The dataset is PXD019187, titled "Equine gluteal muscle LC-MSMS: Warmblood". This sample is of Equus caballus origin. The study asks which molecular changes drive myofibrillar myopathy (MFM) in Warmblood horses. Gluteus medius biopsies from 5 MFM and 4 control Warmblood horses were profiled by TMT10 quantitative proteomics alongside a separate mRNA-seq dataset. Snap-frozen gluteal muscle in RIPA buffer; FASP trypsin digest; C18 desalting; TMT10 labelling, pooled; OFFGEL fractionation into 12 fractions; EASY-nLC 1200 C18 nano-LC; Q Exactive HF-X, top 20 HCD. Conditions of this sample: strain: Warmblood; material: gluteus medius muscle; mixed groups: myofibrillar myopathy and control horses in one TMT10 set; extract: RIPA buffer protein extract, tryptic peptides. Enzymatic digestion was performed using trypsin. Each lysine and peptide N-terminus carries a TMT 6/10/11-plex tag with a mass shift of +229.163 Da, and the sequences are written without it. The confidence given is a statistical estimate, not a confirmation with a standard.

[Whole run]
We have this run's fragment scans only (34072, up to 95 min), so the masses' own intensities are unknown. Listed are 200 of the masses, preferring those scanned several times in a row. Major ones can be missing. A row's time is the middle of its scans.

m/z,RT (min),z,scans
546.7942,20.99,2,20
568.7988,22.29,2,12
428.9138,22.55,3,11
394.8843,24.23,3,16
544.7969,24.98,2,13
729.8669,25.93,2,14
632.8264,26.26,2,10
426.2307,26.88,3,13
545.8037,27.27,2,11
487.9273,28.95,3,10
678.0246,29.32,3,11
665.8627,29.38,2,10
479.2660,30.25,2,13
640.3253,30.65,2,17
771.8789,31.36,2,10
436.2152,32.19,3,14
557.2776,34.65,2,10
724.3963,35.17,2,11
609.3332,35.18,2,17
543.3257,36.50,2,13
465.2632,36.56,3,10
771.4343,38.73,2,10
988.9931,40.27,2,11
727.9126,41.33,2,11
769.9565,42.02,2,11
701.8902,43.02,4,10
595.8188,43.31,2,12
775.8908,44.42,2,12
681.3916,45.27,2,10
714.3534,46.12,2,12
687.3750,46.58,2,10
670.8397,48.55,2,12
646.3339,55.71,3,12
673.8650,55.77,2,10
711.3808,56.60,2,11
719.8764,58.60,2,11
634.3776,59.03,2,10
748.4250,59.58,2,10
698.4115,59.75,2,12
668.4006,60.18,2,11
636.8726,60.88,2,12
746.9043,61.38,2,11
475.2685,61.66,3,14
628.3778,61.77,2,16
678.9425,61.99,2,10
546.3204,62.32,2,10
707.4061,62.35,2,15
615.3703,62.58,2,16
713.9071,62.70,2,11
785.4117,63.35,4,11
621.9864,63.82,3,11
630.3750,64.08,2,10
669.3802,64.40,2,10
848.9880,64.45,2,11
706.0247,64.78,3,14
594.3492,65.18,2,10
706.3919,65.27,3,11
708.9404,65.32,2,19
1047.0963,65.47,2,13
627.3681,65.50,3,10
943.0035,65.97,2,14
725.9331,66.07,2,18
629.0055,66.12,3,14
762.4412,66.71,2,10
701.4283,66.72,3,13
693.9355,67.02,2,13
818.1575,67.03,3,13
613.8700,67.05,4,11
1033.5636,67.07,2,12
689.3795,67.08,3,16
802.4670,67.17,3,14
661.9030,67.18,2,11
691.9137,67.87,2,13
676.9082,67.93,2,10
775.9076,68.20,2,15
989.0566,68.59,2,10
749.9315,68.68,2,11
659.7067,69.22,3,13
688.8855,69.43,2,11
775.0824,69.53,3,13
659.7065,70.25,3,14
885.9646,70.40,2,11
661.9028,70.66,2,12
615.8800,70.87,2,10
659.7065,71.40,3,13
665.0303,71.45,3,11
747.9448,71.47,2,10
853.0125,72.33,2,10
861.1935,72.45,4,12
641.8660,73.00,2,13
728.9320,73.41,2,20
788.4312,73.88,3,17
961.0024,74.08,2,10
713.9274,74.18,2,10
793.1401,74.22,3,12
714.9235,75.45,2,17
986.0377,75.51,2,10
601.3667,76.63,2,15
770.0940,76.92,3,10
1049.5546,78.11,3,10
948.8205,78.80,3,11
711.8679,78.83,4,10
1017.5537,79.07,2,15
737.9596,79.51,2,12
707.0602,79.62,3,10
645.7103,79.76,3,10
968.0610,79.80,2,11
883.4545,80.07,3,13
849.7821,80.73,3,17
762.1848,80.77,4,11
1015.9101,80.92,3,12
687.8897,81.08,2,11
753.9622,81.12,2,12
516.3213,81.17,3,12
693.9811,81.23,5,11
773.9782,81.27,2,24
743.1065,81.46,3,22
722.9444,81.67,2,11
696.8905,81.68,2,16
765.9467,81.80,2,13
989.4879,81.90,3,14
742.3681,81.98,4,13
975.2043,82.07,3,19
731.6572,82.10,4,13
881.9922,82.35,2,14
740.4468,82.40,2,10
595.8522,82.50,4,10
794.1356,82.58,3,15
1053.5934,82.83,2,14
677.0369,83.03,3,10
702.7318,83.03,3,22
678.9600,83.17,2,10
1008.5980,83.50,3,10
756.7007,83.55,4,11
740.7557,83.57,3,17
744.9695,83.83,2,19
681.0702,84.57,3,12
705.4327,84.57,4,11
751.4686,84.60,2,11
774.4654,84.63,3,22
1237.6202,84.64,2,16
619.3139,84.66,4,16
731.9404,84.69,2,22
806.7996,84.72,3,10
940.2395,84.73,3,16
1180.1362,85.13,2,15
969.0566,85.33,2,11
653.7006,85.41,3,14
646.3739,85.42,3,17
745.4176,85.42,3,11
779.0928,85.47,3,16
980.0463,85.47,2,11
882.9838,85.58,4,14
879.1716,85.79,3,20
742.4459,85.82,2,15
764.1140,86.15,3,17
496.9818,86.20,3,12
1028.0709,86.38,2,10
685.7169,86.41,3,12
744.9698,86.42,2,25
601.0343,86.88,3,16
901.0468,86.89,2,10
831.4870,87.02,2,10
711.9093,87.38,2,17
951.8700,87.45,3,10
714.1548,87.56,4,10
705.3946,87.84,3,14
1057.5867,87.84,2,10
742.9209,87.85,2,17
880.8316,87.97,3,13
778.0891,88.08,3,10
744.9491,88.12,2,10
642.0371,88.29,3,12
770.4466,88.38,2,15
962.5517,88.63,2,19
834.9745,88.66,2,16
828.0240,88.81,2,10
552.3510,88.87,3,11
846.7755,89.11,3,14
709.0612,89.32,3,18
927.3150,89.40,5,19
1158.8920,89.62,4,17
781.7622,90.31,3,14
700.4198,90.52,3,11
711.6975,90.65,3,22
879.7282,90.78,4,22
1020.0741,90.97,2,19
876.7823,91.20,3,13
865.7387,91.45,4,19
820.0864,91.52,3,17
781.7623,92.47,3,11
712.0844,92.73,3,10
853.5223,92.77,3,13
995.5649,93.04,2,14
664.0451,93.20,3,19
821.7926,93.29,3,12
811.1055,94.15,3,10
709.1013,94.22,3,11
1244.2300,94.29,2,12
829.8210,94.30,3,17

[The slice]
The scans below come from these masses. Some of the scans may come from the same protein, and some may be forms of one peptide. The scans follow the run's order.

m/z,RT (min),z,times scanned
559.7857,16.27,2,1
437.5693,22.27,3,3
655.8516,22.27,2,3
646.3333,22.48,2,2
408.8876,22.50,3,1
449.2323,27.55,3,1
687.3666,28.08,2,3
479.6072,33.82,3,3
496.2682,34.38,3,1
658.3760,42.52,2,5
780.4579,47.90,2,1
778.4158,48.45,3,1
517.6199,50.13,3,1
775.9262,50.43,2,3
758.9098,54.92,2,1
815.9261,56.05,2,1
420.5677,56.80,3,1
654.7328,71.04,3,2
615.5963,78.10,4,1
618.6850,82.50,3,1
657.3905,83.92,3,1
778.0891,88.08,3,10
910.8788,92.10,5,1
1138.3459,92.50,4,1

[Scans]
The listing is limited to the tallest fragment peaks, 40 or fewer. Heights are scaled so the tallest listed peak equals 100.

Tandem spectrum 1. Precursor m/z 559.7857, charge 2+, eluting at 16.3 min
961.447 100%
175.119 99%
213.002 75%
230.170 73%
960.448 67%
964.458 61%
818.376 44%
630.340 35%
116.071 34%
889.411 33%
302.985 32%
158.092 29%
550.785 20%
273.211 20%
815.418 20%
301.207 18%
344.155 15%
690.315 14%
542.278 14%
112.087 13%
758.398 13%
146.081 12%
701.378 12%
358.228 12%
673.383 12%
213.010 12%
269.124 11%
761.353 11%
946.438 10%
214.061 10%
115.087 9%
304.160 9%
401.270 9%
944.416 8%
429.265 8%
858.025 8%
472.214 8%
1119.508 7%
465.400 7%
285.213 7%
Ion assignments: 175.119 (y1 +R); 304.160 (y2 +E); 690.315 (y8); 761.353 (y9 +A); 818.376 (y10 +G); 301.207 (b1 +A); 358.228 (b2 +G); 429.265 (b3 +A); 630.340 (b6 +GSG); 701.378 (b7 +A); 758.398 (b8 +G); 815.418 (b9 +G); 158.092 (y1-NH3); 344.155 (y3-NH3); 472.214 (y5-NH3); 273.211 (a1); 401.270 (a3); 673.383 (a7); 550.785 (precursor-H2O++); 112.087 (R-NH3 immonium); 230.170 (whole tag)
Best hit: AGAGSGAGGER (firm)
Source protein: Alpha-1-syntrophin (SNTA1, F6V2J7)

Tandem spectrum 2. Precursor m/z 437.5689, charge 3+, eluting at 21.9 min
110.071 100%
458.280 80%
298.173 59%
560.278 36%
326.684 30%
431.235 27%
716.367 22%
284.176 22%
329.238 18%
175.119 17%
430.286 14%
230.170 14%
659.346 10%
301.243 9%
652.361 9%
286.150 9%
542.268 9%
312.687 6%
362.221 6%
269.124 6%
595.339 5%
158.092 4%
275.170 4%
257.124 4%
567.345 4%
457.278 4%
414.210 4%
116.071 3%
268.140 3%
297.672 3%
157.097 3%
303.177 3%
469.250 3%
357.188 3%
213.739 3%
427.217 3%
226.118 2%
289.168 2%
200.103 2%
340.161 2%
Ion assignments: 175.119 (y1 +R); 303.177 (y2 +Q); 431.235 (y4 +GA); 560.278 (y5 +E); 659.346 (y6 +V); 716.367 (y7 +G); 427.217 (y8++ +H); 329.238 (b1 +V); 458.280 (b2 +E); 595.339 (b3 +H); 298.173 (b3++); 652.361 (b4 +G); 326.684 (b4++); 469.250 (b7++ +VEG); 158.092 (y1-NH3); 286.150 (y2-NH3); 357.188 (y3-NH3); 414.210 (y4-NH3); 542.268 (y5-H2O); 289.168 (b3-H2O++); 301.243 (a1); 430.286 (a2); 567.345 (a3); 157.097 (int(GV)); 200.103 (int(AQ)); 257.124 (int(GAQ)); 110.071 (H immonium); 230.170 (whole tag)
Best hit: VEHGVEGAQR (firm)
Source protein: Junctophilin (JPH2, F6YGX0)

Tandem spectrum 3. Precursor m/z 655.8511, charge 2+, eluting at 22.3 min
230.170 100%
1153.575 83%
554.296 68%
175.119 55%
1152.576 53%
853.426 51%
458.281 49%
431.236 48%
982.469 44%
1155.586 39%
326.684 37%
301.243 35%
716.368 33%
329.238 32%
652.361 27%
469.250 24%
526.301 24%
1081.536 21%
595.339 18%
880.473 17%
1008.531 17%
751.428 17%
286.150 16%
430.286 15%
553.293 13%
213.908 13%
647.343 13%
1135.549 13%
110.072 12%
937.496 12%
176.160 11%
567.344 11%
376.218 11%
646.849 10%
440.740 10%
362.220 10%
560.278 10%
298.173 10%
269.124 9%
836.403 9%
The same neutral mass as scan 2, in a different charge state and at about the same time. Shared peaks include scan 2's b2, b3, b4, b7++, y1, y4, y5 and y7.
Ion assignments: 175.119 (y1 +R); 431.236 (y4 +GAQ); 560.278 (y5 +E); 716.368 (y7 +GV); 853.426 (y8 +H); 982.469 (y9 +E); 329.238 (b1 +V); 458.281 (b2 +E); 595.339 (b3 +H); 652.361 (b4 +G); 751.428 (b5 +V); 376.218 (b5++); 880.473 (b6 +E); 440.740 (b6++); 937.496 (b7 +G); 469.250 (b7++); 1008.531 (b8 +A); 286.150 (y2-NH3); 836.403 (y8-NH3); 301.243 (a1); 430.286 (a2); 567.344 (a3); 646.849 (precursor-H2O++); 647.343 (precursor-NH3++); 110.072 (H immonium); 230.170 (whole tag)
Best hit: VEHGVEGAQR (firm)
Source protein: Junctophilin (JPH2, F6YGX0)

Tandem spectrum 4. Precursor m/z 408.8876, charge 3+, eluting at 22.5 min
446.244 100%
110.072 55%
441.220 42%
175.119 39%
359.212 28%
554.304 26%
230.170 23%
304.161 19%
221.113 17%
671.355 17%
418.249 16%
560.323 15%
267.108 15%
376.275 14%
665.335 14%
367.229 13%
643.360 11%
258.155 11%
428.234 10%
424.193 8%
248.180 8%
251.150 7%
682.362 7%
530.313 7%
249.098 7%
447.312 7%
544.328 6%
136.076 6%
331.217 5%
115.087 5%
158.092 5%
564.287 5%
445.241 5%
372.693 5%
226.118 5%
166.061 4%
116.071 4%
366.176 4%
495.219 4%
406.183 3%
Ion assignments: 175.119 (y1 +R); 304.161 (y2 +E); 441.220 (y3 +H); 221.113 (y3++); 554.304 (y4 +L); 682.362 (y5 +Q); 359.212 (b1 +E); 446.244 (b2 +S); 671.355 (b4 +PQ); 158.092 (y1-NH3); 424.193 (y3-NH3); 665.335 (y5-NH3); 428.234 (b2-H2O); 331.217 (a1); 418.249 (a2); 643.360 (a4); 226.118 (int(PQ)); 249.098 (int(HE-H2O)); 251.150 (int(LH)); 267.108 (int(HE)); 110.072 (H immonium); 230.170 (whole tag)
Best hit: ESPQLHER (firm)
Source protein: Junctophilin (JPH2, F6YGX0)

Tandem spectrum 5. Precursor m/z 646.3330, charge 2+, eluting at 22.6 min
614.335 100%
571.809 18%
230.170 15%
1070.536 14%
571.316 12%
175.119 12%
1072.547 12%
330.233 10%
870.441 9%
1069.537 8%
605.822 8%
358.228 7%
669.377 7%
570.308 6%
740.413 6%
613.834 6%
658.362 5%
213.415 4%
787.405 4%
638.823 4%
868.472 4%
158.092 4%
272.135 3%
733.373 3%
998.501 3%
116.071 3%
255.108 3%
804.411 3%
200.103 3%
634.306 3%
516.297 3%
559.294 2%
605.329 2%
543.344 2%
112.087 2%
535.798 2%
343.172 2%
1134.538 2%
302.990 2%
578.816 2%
Ion assignments: 175.119 (y1 +R); 559.294 (y5); 658.362 (y6 +V); 787.405 (y7 +E); 358.228 (b1 +Q); 634.306 (b3 +M[Oxidation]E); 733.373 (b4 +V); 804.411 (b5 +A); 158.092 (y1-NH3); 272.135 (y2-NH3); 343.172 (y3-NH3); 870.441 (y8-CH4SO); 570.308 (b3-CH4SO); 669.377 (b4-CH4SO); 740.413 (b5-CH4SO); 868.472 (b6-CH4SO); 330.233 (a1); 614.335 (precursor-CH4SO++); 112.087 (R-NH3 immonium); 230.170 (whole tag)
Best hit: QM[Oxidation]EVAQANR (firm)
Source protein: Dynactin subunit 1 (DCTN1, A0A9L0T9N5)

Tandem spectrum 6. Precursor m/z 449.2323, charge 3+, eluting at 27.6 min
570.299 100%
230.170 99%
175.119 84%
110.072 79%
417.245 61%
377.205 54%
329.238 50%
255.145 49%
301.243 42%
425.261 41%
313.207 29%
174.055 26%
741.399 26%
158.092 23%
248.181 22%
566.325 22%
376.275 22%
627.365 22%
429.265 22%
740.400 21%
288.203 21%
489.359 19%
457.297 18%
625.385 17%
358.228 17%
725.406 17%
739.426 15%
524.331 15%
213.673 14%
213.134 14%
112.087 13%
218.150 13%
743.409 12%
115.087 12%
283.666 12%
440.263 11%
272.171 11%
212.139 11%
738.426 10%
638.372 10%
Ion assignments: 175.119 (y1 +R); 288.203 (y2 +L); 425.261 (y3 +H); 213.134 (y3++); 524.331 (y4 +V); 638.372 (y5 +N); 725.406 (y6 +S); 377.205 (b1 +M[Oxidation]); 158.092 (y1-NH3); 110.072 (H immonium); 112.087 (R-NH3 immonium); 230.170 (whole tag)
Best hit: M[Oxidation]PM[Oxidation]SNVHLR (firm)
Source protein: Aldehyde oxidase 1 (F7DBR0)

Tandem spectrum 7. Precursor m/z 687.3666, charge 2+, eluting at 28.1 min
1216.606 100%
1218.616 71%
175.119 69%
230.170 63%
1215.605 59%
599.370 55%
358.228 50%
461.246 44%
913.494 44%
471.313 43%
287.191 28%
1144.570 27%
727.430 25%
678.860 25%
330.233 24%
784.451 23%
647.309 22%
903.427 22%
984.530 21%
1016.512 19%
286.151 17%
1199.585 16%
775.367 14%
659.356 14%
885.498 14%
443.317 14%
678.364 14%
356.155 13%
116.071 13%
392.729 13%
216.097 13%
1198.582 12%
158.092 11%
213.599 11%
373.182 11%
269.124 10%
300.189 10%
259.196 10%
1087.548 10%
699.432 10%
Ion assignments: 175.119 (y1 +R); 461.246 (y4 +ASQ); 647.309 (y6 +GE); 775.367 (y7 +Q); 903.427 (y8 +Q); 1016.512 (y9 +L); 1087.548 (y10 +A); 287.191 (b1 +G); 358.228 (b2 +A); 471.313 (b3 +L); 599.370 (b4 +Q); 727.430 (b5 +Q); 784.451 (b6 +G); 913.494 (b7 +E); 984.530 (b8 +A); 158.092 (y1-NH3); 286.151 (y2-NH3); 373.182 (y3-NH3); 259.196 (a1); 330.233 (a2); 443.317 (a3); 699.432 (a5); 885.498 (a7); 678.364 (precursor-H2O++); 678.860 (precursor-NH3++); 216.097 (int(SQ)); 230.170 (whole tag)
Best hit: GALQQGEASQR (firm)
Source protein: PBX homeobox interacting protein 1 (PBXIP1, A0A9L0RTJ4)

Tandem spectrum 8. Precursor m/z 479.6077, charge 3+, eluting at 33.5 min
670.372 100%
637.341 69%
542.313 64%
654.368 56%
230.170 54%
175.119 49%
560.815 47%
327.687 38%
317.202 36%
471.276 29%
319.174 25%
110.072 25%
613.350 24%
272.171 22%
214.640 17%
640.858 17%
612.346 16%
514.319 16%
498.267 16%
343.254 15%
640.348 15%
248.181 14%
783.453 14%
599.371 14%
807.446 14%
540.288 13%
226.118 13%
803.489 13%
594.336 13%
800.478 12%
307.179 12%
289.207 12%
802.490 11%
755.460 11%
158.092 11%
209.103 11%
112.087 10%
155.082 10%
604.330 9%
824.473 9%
Ion assignments: 175.119 (y1 +R); 272.171 (y2 +P); 214.640 (y3++ +R); 654.368 (y5 +PE); 327.687 (y5++); 824.473 (y7 +GL); 560.815 (y11++); 317.202 (b1 +S); 471.276 (b3 +PG); 542.313 (b4 +A); 613.350 (b5 +A); 670.372 (b6 +G); 783.453 (b7 +L); 158.092 (y1-NH3); 540.288 (y4-NH3); 637.341 (y5-NH3); 319.174 (y5-NH3++); 807.446 (y7-NH3); 289.207 (a1); 514.319 (a4); 755.460 (a7); 155.082 (int(PG)); 226.118 (int(PGA)); 112.087 (R-NH3 immonium); 230.170 (whole tag)
Best hit: SPGAAGLPERPR (firm)
Source protein: Junctophilin (JPH2, F6YGX0)

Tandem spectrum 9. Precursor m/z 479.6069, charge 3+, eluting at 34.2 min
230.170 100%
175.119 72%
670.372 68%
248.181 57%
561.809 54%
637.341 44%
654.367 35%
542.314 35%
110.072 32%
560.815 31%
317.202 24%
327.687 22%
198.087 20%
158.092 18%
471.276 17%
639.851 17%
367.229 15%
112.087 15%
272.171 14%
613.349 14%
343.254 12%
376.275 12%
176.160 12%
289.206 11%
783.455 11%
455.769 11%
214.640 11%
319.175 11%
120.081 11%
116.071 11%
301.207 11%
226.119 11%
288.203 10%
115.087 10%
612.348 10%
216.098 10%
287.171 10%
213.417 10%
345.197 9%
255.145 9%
Same precursor as scan 8. Recurring here: that scan's b6, b7, y1, y2, y3++, y5, y5++ and y11++.
Ion assignments: 175.119 (y1 +R); 272.171 (y2 +P); 214.640 (y3++ +R); 654.367 (y5 +PE); 327.687 (y5++); 560.815 (y11++); 317.202 (b1 +S); 471.276 (b3 +PG); 542.314 (b4 +A); 613.349 (b5 +A); 670.372 (b6 +G); 783.455 (b7 +L); 158.092 (y1-NH3); 255.145 (y2-NH3); 637.341 (y5-NH3); 319.175 (y5-NH3++); 289.206 (a1); 226.119 (int(PGA)); 112.087 (R-NH3 immonium); 230.170 (whole tag)
Best hit: SPGAAGLPERPR (firm)
Source protein: Junctophilin (JPH2, F6YGX0)

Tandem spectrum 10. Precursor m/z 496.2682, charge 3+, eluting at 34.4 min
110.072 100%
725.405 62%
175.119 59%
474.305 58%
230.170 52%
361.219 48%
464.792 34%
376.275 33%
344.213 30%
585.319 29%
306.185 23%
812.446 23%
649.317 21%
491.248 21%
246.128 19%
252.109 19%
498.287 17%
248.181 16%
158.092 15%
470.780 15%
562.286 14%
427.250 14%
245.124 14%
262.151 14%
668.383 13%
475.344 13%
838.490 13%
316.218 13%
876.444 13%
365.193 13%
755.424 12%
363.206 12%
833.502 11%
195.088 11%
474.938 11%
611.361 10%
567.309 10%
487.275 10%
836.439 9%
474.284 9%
Ion assignments: 175.119 (y1 +R); 262.151 (y2 +S); 361.219 (y3 +V); 474.305 (y4 +I); 611.361 (y5 +H); 306.185 (y5++); 668.383 (y6 +G); 725.405 (y7 +G); 363.206 (y7++); 838.490 (y8 +L); 344.213 (b1 +N); 491.248 (b2 +M[Oxidation]); 562.286 (b3 +A); 649.317 (b4 +S); 876.444 (b7 +LGG); 158.092 (y1-NH3); 245.124 (y2-NH3); 427.250 (b2-CH4SO); 498.287 (b3-CH4SO); 585.319 (b4-CH4SO); 755.424 (b6-CH4SO); 812.446 (b7-CH4SO); 316.218 (a1); 474.938 (precursor-CH4SO+++); 195.088 (int(GH)); 252.109 (int(GGH)); 365.193 (int(LGGH)); 110.072 (H immonium); 230.170 (whole tag)
Best hit: NM[Oxidation]ASLGGHIVSR (firm)
Source protein: Aldehyde oxidase 1 (F7DBR0)

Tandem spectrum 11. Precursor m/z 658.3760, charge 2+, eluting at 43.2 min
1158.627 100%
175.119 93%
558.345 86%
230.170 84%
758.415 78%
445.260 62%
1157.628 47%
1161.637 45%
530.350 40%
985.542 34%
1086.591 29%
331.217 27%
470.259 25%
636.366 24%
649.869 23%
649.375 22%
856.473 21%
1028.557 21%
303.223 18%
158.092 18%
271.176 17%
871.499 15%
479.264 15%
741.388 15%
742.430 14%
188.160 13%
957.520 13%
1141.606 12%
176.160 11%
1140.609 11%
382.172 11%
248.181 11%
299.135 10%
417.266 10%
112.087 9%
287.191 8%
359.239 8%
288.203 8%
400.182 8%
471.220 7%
Ion assignments: 175.119 (y1 +R); 288.203 (y2 +L); 359.239 (y3 +A); 758.415 (y7); 871.499 (y8 +L); 985.542 (y9 +N); 331.217 (b1 +T); 445.260 (b2 +N); 558.345 (b3 +L); 742.430 (b5 +PS); 856.473 (b6 +N); 957.520 (b7 +T); 1028.557 (b8 +A); 158.092 (y1-NH3); 271.176 (y2-NH3); 741.388 (y7-NH3); 303.223 (a1); 417.266 (a2); 530.350 (a3); 649.375 (precursor-H2O++); 649.869 (precursor-NH3++); 299.135 (int(PSN)); 400.182 (int(PSNT)); 471.220 (int(PSNTA)); 112.087 (R-NH3 immonium); 230.170 (whole tag)
Best hit: TNLPSNTALR (firm)
Source protein: Aldehyde oxidase 1 (F7DBR0)

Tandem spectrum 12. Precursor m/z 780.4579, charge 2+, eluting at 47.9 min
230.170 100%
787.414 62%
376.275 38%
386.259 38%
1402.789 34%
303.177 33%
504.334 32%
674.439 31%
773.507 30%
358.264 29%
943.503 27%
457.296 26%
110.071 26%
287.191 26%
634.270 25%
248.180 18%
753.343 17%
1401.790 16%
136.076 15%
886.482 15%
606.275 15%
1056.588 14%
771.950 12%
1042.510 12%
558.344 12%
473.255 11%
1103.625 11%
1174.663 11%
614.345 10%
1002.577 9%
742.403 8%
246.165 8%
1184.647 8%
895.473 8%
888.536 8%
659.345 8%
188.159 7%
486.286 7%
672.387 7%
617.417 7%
Ion assignments: 376.275 (y1 +K); 504.334 (y2 +Q); 617.417 (y3 +I); 674.439 (y4 +G); 773.507 (y5 +V); 888.536 (y6 +D); 1002.577 (y7 +N); 1103.625 (y8 +T); 1174.663 (y9 +A); 287.191 (b1 +G); 386.259 (b2 +V); 457.296 (b3 +A); 558.344 (b4 +T); 672.387 (b5 +N); 787.414 (b6 +D); 886.482 (b7 +V); 943.503 (b8 +G); 1056.588 (b9 +I); 1184.647 (b10 +Q); 358.264 (a2); 771.950 (precursor-NH3++); 230.170 (whole tag)
Best hit: GVATNDVGIQK (firm)
Source protein: Electron transfer flavoprotein-ubiquinone oxidoreductase (ETFDH, F6PZ77)

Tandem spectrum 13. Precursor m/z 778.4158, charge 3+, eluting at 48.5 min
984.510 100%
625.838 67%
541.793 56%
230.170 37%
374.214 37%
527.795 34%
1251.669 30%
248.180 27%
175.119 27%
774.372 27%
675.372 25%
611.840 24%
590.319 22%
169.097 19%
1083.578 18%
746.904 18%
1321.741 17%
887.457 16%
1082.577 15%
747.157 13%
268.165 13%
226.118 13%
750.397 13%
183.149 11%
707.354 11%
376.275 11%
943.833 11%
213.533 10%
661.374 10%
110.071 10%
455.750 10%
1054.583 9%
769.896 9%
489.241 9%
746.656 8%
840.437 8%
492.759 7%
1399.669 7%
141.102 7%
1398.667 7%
Ion assignments: 175.119 (y1 +R); 374.214 (y3 +QA); 489.241 (y4 +D); 774.372 (y7 +GVE); 887.457 (y8 +L); 984.510 (y9 +P); 492.759 (y9++); 1083.578 (y10 +V); 1251.669 (y12 +PA); 1082.577 (b8); 541.793 (b8++); 590.319 (b9++ +P); 625.838 (b10++ +A); 675.372 (b11++ +V); 840.437 (b6-NH3); 1054.583 (a8); 141.102 (int(PA-CO)); 169.097 (int(PA)); 226.118 (int(PQ)); 268.165 (int(PAV)); 230.170 (whole tag)
Best hit: GREPSTPQPAVPLGVEDQAR (good)
Source protein: PBX homeobox interacting protein 1 (PBXIP1, A0A9L0RTJ4)

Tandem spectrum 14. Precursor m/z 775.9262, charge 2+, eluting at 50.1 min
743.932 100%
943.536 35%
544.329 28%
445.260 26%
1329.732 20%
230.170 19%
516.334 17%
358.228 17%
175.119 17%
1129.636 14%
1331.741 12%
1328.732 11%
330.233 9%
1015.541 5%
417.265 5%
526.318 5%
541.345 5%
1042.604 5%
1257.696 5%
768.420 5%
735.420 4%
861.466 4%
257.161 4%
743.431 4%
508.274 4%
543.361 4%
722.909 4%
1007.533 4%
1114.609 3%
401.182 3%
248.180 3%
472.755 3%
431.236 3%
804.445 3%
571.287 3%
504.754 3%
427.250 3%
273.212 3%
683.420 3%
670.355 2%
Ion assignments: 175.119 (y1 +R); 543.361 (y5); 1007.533 (y9); 358.228 (b1 +Q); 445.260 (b2 +S); 544.329 (b3 +V); 804.445 (b5 +PY); 861.466 (b6 +G); 257.161 (y2-NH3); 683.420 (y7-CH4SO); 943.536 (y9-CH4SO); 1042.604 (y10-CH4SO); 1129.636 (y11-CH4SO); 427.250 (b2-H2O); 526.318 (b3-H2O); 1015.541 (b8-CH4SO); 1114.609 (b9-CH4SO); 330.233 (a1); 417.265 (a2); 516.334 (a3); 743.932 (precursor-CH4SO++); 230.170 (whole tag)
Best hit: QSVPYGM[Oxidation]AVVVR (firm)
Source protein: Junctophilin (JPH2, F6YGX0)

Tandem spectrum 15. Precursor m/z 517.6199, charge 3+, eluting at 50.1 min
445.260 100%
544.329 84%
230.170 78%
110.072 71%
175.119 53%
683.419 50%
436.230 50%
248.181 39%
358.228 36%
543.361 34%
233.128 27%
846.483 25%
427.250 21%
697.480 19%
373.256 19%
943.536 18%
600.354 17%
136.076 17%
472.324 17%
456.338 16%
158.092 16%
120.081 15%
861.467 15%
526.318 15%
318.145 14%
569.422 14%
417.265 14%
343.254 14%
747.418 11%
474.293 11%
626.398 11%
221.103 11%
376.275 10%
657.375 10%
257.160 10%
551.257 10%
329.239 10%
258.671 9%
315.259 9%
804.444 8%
The same neutral mass as scan 14, at another charge and at about the same time. The peaks in common include scan 14's b1, b2, b3, b5, b6, y1 and y5.
Ion assignments: 175.119 (y1 +R); 373.256 (y3 +VV); 472.324 (y4 +V); 543.361 (y5 +A); 747.418 (y7 +GM[Oxidation]); 358.228 (b1 +Q); 445.260 (b2 +S); 544.329 (b3 +V); 804.444 (b5 +PY); 861.467 (b6 +G); 158.092 (y1-NH3); 257.160 (y2-NH3); 626.398 (y6-CH4SO); 683.419 (y7-CH4SO); 846.483 (y8-CH4SO); 943.536 (y9-CH4SO); 427.250 (b2-H2O); 526.318 (b3-H2O); 417.265 (a2); 318.145 (int(PYG)); 136.076 (Y immonium); 230.170 (whole tag)
Best hit: QSVPYGM[Oxidation]AVVVR (firm)
Source protein: Junctophilin (JPH2, F6YGX0)

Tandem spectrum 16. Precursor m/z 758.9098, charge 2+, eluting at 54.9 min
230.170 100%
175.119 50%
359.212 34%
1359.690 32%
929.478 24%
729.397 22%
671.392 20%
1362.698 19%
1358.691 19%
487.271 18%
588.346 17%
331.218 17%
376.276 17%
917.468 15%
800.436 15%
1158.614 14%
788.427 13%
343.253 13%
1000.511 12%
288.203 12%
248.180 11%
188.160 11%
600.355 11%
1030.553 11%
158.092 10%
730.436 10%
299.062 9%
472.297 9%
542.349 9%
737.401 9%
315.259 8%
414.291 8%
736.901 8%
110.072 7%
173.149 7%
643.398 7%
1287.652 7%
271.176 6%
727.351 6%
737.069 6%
Ion assignments: 175.119 (y1 +R); 288.203 (y2 +L); 588.346 (y5 +AQT); 788.427 (y7 +AE); 917.468 (y8 +E); 1030.553 (y9 +L); 1158.614 (y10 +Q); 359.212 (b1 +E); 487.271 (b2 +Q); 600.355 (b3 +L); 729.397 (b4 +E); 800.436 (b5 +A); 929.478 (b6 +E); 1000.511 (b7 +A); 158.092 (y1-NH3); 271.176 (y2-NH3); 331.218 (a1); 230.170 (whole tag)
Best hit: EQLEAEAQTLR (firm)
Source protein: PBX homeobox interacting protein 1 (PBXIP1, A0A9L0RTJ4)

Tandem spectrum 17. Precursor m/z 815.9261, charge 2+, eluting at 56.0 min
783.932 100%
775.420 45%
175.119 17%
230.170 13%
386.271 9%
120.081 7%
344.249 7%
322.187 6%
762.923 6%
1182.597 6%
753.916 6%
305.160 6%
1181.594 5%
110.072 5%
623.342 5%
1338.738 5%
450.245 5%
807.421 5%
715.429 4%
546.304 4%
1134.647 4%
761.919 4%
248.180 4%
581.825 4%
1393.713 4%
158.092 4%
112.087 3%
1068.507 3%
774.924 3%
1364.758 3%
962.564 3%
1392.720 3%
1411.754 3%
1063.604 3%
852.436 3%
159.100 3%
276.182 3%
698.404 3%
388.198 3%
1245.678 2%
Ion assignments: 175.119 (y1 +R); 322.187 (y2 +F); 386.271 (b1 +R); 715.429 (b4 +ISE); 546.304 (b7++ +QFT); 581.825 (b8++ +A); 158.092 (y1-NH3); 305.160 (y2-NH3); 852.436 (y7-CH4SO); 1068.507 (y9-CH4SO); 1181.594 (y10-CH4SO); 698.404 (b4-NH3); 1245.678 (b9-CH4SO); 783.932 (precursor-CH4SO++); 807.421 (precursor-NH3++); 112.087 (R-NH3 immonium); 120.081 (F immonium); 230.170 (whole tag); 1182.597 (y10-CH4SO isotope)
Best hit: RISEQFTAM[Oxidation]FR (firm)
Source protein: Tubulin beta chain (TUBB4A, A0A3Q2H3R5)

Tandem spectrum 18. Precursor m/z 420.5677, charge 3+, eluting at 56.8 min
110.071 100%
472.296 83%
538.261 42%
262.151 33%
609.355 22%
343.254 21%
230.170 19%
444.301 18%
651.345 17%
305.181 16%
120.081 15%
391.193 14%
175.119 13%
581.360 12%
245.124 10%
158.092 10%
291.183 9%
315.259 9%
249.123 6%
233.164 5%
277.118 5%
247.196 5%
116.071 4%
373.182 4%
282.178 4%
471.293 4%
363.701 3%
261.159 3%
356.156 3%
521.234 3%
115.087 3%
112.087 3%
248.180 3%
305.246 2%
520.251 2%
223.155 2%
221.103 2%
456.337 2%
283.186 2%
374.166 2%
Ion assignments: 175.119 (y1 +R); 262.151 (y2 +S); 391.193 (y3 +E); 538.261 (y4 +F); 651.345 (y5 +L); 343.254 (b1 +L); 472.296 (b2 +E); 609.355 (b3 +H); 305.181 (b3++); 158.092 (y1-NH3); 245.124 (y2-NH3); 373.182 (y3-H2O); 374.166 (y3-NH3); 520.251 (y4-H2O); 521.234 (y4-NH3); 315.259 (a1); 444.301 (a2); 581.360 (a3); 233.164 (int(LF-CO)); 249.123 (int(FE-CO)); 261.159 (int(LF)); 277.118 (int(FE)); 110.071 (H immonium); 112.087 (R-NH3 immonium); 120.081 (F immonium); 230.170 (whole tag)
Best hit: LEHLFESR (firm)
Source protein: Formin homology 2 domain containing 1 (FHOD1, A0A9L0S7N4)

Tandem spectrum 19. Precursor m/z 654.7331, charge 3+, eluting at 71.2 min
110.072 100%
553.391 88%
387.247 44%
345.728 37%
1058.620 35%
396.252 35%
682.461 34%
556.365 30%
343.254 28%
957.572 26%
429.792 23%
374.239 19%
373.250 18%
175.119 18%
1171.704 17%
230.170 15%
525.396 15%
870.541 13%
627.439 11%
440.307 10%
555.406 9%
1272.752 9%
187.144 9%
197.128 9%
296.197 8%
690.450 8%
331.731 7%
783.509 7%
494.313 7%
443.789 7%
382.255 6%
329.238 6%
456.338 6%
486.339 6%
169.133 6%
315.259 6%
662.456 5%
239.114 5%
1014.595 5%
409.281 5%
Ion assignments: 175.119 (y1 +R); 486.339 (y4 +VLV); 682.461 (y6 +PV); 783.509 (y7 +T); 870.541 (y8 +S); 957.572 (y9 +S); 1058.620 (y10 +T); 1171.704 (y11 +L); 1272.752 (y12 +T); 343.254 (b1 +L); 440.307 (b2 +P); 553.391 (b3 +L); 690.450 (b4 +H); 345.728 (b4++); 396.252 (b5++ +T); 387.247 (b5-H2O++); 443.789 (b6-H2O++); 494.313 (b7-H2O++); 315.259 (a1); 525.396 (a3); 662.456 (a4); 169.133 (int(PV-CO)); 197.128 (int(PV)); 239.114 (int(HT)); 296.197 (int(PVV)); 409.281 (int(PVVL)); 110.072 (H immonium); 230.170 (whole tag)
Best hit: LPLHTLTSSTPVVLVR (firm)
Source protein: Transmembrane protein 11 (TMEM11, A0A9L0TDM4)

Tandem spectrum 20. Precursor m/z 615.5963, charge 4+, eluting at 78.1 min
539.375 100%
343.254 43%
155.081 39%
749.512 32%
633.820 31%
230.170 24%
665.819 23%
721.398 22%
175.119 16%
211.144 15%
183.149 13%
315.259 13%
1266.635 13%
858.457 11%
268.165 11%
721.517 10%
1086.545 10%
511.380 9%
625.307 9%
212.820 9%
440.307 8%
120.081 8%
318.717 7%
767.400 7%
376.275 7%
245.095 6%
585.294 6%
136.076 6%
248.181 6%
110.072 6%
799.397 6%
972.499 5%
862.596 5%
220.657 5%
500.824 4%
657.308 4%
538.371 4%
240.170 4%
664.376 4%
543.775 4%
Ion assignments: 175.119 (y1 +R); 664.376 (y5); 721.398 (y6 +G); 858.457 (y7 +H); 972.499 (y8 +N); 1086.545 (y9 +N); 543.775 (y9++); 665.819 (y11++ +PM[Oxidation]); 799.397 (y14++ +PGL); 343.254 (b1 +I); 440.307 (b2 +P); 539.375 (b3 +V); 749.512 (b5 +PI); 862.596 (b6 +L); 1266.635 (y11-CH4SO); 633.820 (y11-CH4SO++); 657.308 (y11-NH3++); 767.400 (y14-CH4SO++); 315.259 (a1); 511.380 (a3); 721.517 (a5); 155.081 (int(PG)); 183.149 (int(PI-CO)); 211.144 (int(PI)); 245.095 (int(PM[Oxidation])); 268.165 (int(LPG)); 110.072 (H immonium); 136.076 (Y immonium); 230.170 (whole tag)
Best hit: IPVPILPGLPM[Oxidation]NNHGNYIVR (firm)
Source protein: Electron transfer flavoprotein-ubiquinone oxidoreductase (ETFDH, F6PZ77)

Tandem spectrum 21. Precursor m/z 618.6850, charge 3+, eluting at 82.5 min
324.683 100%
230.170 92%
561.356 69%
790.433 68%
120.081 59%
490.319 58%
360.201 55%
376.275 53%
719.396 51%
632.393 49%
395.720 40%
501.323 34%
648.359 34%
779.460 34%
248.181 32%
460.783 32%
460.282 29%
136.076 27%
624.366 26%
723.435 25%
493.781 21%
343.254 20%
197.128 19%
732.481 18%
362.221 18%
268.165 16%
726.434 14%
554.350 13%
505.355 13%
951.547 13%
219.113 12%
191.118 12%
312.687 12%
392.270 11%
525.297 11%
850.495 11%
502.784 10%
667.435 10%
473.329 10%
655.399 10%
Ion assignments: 376.275 (y1 +K); 490.319 (y2 +N); 561.356 (y3 +A); 632.393 (y4 +A); 779.460 (y5 +F); 850.495 (y6 +A); 951.547 (y7 +T); 501.323 (b3 +TGI); 648.359 (b4 +M[Oxidation]); 719.396 (b5 +A); 790.433 (b6 +A); 655.399 (b5-CH4SO); 726.434 (b6-CH4SO); 473.329 (a3); 191.118 (int(AF-CO)); 219.113 (int(AF)); 120.081 (F immonium); 230.170 (whole tag)
Best hit: TGIM[Oxidation]AAITAFAANK (firm)
Source protein: Aldehyde oxidase 1 (F7DBR0)

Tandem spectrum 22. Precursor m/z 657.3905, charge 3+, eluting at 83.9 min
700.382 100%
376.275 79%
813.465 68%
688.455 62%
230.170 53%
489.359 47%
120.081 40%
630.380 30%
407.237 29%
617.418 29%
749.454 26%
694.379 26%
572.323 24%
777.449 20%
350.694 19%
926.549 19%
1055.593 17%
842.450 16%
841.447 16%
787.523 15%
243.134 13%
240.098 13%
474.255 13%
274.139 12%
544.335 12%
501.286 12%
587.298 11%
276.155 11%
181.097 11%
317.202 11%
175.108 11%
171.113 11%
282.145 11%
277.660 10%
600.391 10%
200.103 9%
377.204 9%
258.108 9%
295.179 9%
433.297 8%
Ion assignments: 376.275 (y1 +K); 489.359 (y2 +L); 617.418 (y3 +Q); 688.455 (y4 +A); 787.523 (y5 +V); 317.202 (b1 +S); 501.286 (b3 +PS); 572.323 (b4 +A); 700.382 (b5 +Q); 813.465 (b6 +L); 926.549 (b7 +L); 1055.593 (b8 +E); 600.391 (y3-NH3); 171.113 (int(VA)); 200.103 (int(AQ)); 240.098 (int(EQ-H2O)); 243.134 (int(LE)); 258.108 (int(EQ)); 230.170 (whole tag)
Best hit: SPSAQLLEQVAQLK (firm)
Source protein: Dynactin subunit 1 (DCTN1, A0A9L0T9N5)

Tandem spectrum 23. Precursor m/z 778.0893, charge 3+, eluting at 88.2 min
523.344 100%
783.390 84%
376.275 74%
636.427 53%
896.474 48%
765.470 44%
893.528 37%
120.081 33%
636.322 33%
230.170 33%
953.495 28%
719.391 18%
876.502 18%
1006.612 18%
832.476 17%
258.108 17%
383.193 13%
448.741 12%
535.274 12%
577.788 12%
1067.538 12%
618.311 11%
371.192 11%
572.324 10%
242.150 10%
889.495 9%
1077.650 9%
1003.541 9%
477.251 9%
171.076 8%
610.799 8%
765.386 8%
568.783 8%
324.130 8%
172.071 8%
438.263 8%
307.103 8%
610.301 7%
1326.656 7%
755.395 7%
Ion assignments: 376.275 (y1 +K); 523.344 (y2 +F); 636.427 (y3 +L); 765.470 (y4 +E); 893.528 (y5 +Q); 1006.612 (y6 +I); 1077.650 (y7 +A); 535.274 (b3 +MSS); 636.322 (b4 +T); 783.390 (b5 +F); 896.474 (b6 +I); 953.495 (b7 +G); 1067.538 (b8 +N); 1326.656 (b11 +STA); 876.502 (y5-NH3); 438.263 (y5-H2O++); 618.311 (b4-H2O); 765.386 (b5-H2O); 755.395 (a5); 172.071 (int(GN)); 242.150 (int(IQ)); 258.108 (int(QE)); 371.192 (int(IQE)); 120.081 (F immonium); 230.170 (whole tag)
Best hit: MSSTFIGNSTAIQELFK (tentative); M[Oxidation]SATFIGNSTAIQELFK (speculative); M[Oxidation]ASTFIGNSTAIQELFK (speculative)

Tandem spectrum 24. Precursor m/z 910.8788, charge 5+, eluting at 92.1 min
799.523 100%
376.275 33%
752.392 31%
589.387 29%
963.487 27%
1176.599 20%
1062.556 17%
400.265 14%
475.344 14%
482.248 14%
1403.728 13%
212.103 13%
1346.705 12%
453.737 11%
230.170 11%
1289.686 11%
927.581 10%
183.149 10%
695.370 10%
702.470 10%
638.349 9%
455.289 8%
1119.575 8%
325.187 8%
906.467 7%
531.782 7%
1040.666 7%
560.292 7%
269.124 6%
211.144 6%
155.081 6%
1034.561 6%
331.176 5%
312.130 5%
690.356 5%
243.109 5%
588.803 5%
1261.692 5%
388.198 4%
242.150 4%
Ion assignments: 376.275 (y1 +K); 475.344 (y2 +V); 589.387 (y3 +N); 702.470 (y4 +L); 799.523 (y5 +P); 400.265 (y5++); 927.581 (y6 +Q); 1040.666 (y7 +L); 638.349 (b4); 695.370 (b5 +G); 752.392 (b6 +G); 906.467 (b8 +PG); 963.487 (b9 +G); 1062.556 (b10 +V); 1119.575 (b11 +G); 1176.599 (b12 +G); 1289.686 (b13 +L); 1346.705 (b14 +G); 1403.728 (b15 +G); 1034.561 (a10); 1261.692 (a13); 155.081 (int(GP)); 183.149 (int(PL-CO)); 211.144 (int(PL)); 212.103 (int(GGP)); 242.150 (int(LQ)); 243.109 (int(NQ)); 269.124 (int(GGPG)); 325.187 (int(PLN)); 230.170 (whole tag)
Best hit: FGGFGGPGGVGGLGGPGGFGPGGYPGGIHEVSVNQSLLQPLNVK (good)

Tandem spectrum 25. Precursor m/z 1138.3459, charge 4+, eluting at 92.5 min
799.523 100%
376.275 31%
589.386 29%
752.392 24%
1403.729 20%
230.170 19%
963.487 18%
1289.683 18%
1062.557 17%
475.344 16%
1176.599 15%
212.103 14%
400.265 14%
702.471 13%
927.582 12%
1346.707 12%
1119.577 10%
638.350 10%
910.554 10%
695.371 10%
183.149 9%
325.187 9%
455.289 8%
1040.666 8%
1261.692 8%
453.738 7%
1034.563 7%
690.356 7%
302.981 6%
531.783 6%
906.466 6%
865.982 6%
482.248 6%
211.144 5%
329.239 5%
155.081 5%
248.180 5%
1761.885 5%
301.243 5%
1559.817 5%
The same neutral mass as scan 24, in a different charge state and at about the same time. Shared peaks include scan 24's y1, y2, y3, y4, y5, y5++, y6 and y7.
Ion assignments: 376.275 (y1 +K); 475.344 (y2 +V); 589.386 (y3 +N); 702.471 (y4 +L); 799.523 (y5 +P); 400.265 (y5++); 927.582 (y6 +Q); 1040.666 (y7 +L); 638.350 (b4); 695.371 (b5 +G); 752.392 (b6 +G); 906.466 (b8 +PG); 963.487 (b9 +G); 1062.557 (b10 +V); 1119.577 (b11 +G); 1176.599 (b12 +G); 1289.683 (b13 +L); 1346.707 (b14 +G); 1403.729 (b15 +G); 1761.885 (b19); 910.554 (y6-NH3); 1034.563 (a10); 1261.692 (a13); 155.081 (int(GP)); 183.149 (int(PL-CO)); 211.144 (int(PL)); 212.103 (int(GGP)); 325.187 (int(PLN)); 230.170 (whole tag)
Best hit: FGGFGGPGGVGGLGGPGGFGPGGYPGGIHEVSVNQSLLQPLNVK (good)

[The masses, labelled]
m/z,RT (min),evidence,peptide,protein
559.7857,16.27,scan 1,AGAGSGAGGER,SNTA1
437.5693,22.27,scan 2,VEHGVEGAQR,JPH2
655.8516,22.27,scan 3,VEHGVEGAQR,JPH2
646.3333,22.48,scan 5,QM[Oxidation]EVAQANR,DCTN1
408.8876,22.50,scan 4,ESPQLHER,JPH2
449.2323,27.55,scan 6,M[Oxidation]PM[Oxidation]SNVHLR,Aldehyde oxidase 1 (F7DBR0)
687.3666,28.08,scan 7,GALQQGEASQR,PBXIP1
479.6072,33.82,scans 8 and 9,SPGAAGLPERPR,JPH2
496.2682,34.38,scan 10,NM[Oxidation]ASLGGHIVSR,Aldehyde oxidase 1 (F7DBR0)
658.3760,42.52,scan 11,TNLPSNTALR,Aldehyde oxidase 1 (F7DBR0)
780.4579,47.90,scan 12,GVATNDVGIQK,ETFDH
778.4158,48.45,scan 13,GREPSTPQPAVPLGVEDQAR,PBXIP1
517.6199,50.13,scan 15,QSVPYGM[Oxidation]AVVVR,JPH2
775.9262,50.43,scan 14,QSVPYGM[Oxidation]AVVVR,JPH2
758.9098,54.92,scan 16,EQLEAEAQTLR,PBXIP1
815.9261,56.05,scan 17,RISEQFTAM[Oxidation]FR,TUBB4A
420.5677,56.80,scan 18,LEHLFESR,FHOD1
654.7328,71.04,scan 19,LPLHTLTSSTPVVLVR,TMEM11
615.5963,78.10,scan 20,IPVPILPGLPM[Oxidation]NNHGNYIVR,ETFDH
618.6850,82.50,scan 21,TGIM[Oxidation]AAITAFAANK,Aldehyde oxidase 1 (F7DBR0)
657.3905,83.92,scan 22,SPSAQLLEQVAQLK,DCTN1
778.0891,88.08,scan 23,MSSTFIGNSTAIQELFK (only a guess),-
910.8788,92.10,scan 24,FGGFGGPGGVGGLGGPGGFGPGGYPGGIHEVSVNQSLLQPLNVK,-
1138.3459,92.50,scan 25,FGGFGGPGGVGGLGGPGGFGPGGYPGGIHEVSVNQSLLQPLNVK,-

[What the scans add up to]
- Scans 2, 3, 4, 8, 9, 14 and 15: 4 peptides of Junctophilin (JPH2, F6YGX0). These scans cover residues 145-156, 330-339 and 420-439 of its 657 residues.
- Scans 5 and 22: 2 peptides of Dynactin subunit 1 (DCTN1, A0A9L0T9N5). These scans cover residues 575-583 and 1183-1196 of its 1281 residues.
- Scans 6, 10, 11 and 21: 4 peptides of Aldehyde oxidase 1 (F7DBR0). These scans cover residues 364-375, 827-840, 925-934 and 1078-1086 of its 1339 residues.
- Scans 7, 13 and 16: 3 peptides of PBX homeobox interacting protein 1 (PBXIP1, A0A9L0RTJ4). These scans cover residues 201-220, 356-366 and 426-436 of its 766 residues.
- Scans 12 and 20: 2 peptides of Electron transfer flavoprotein-ubiquinone oxidoreductase (ETFDH, F6PZ77). These scans cover residues 176-195 and 233-243 of its 637 residues.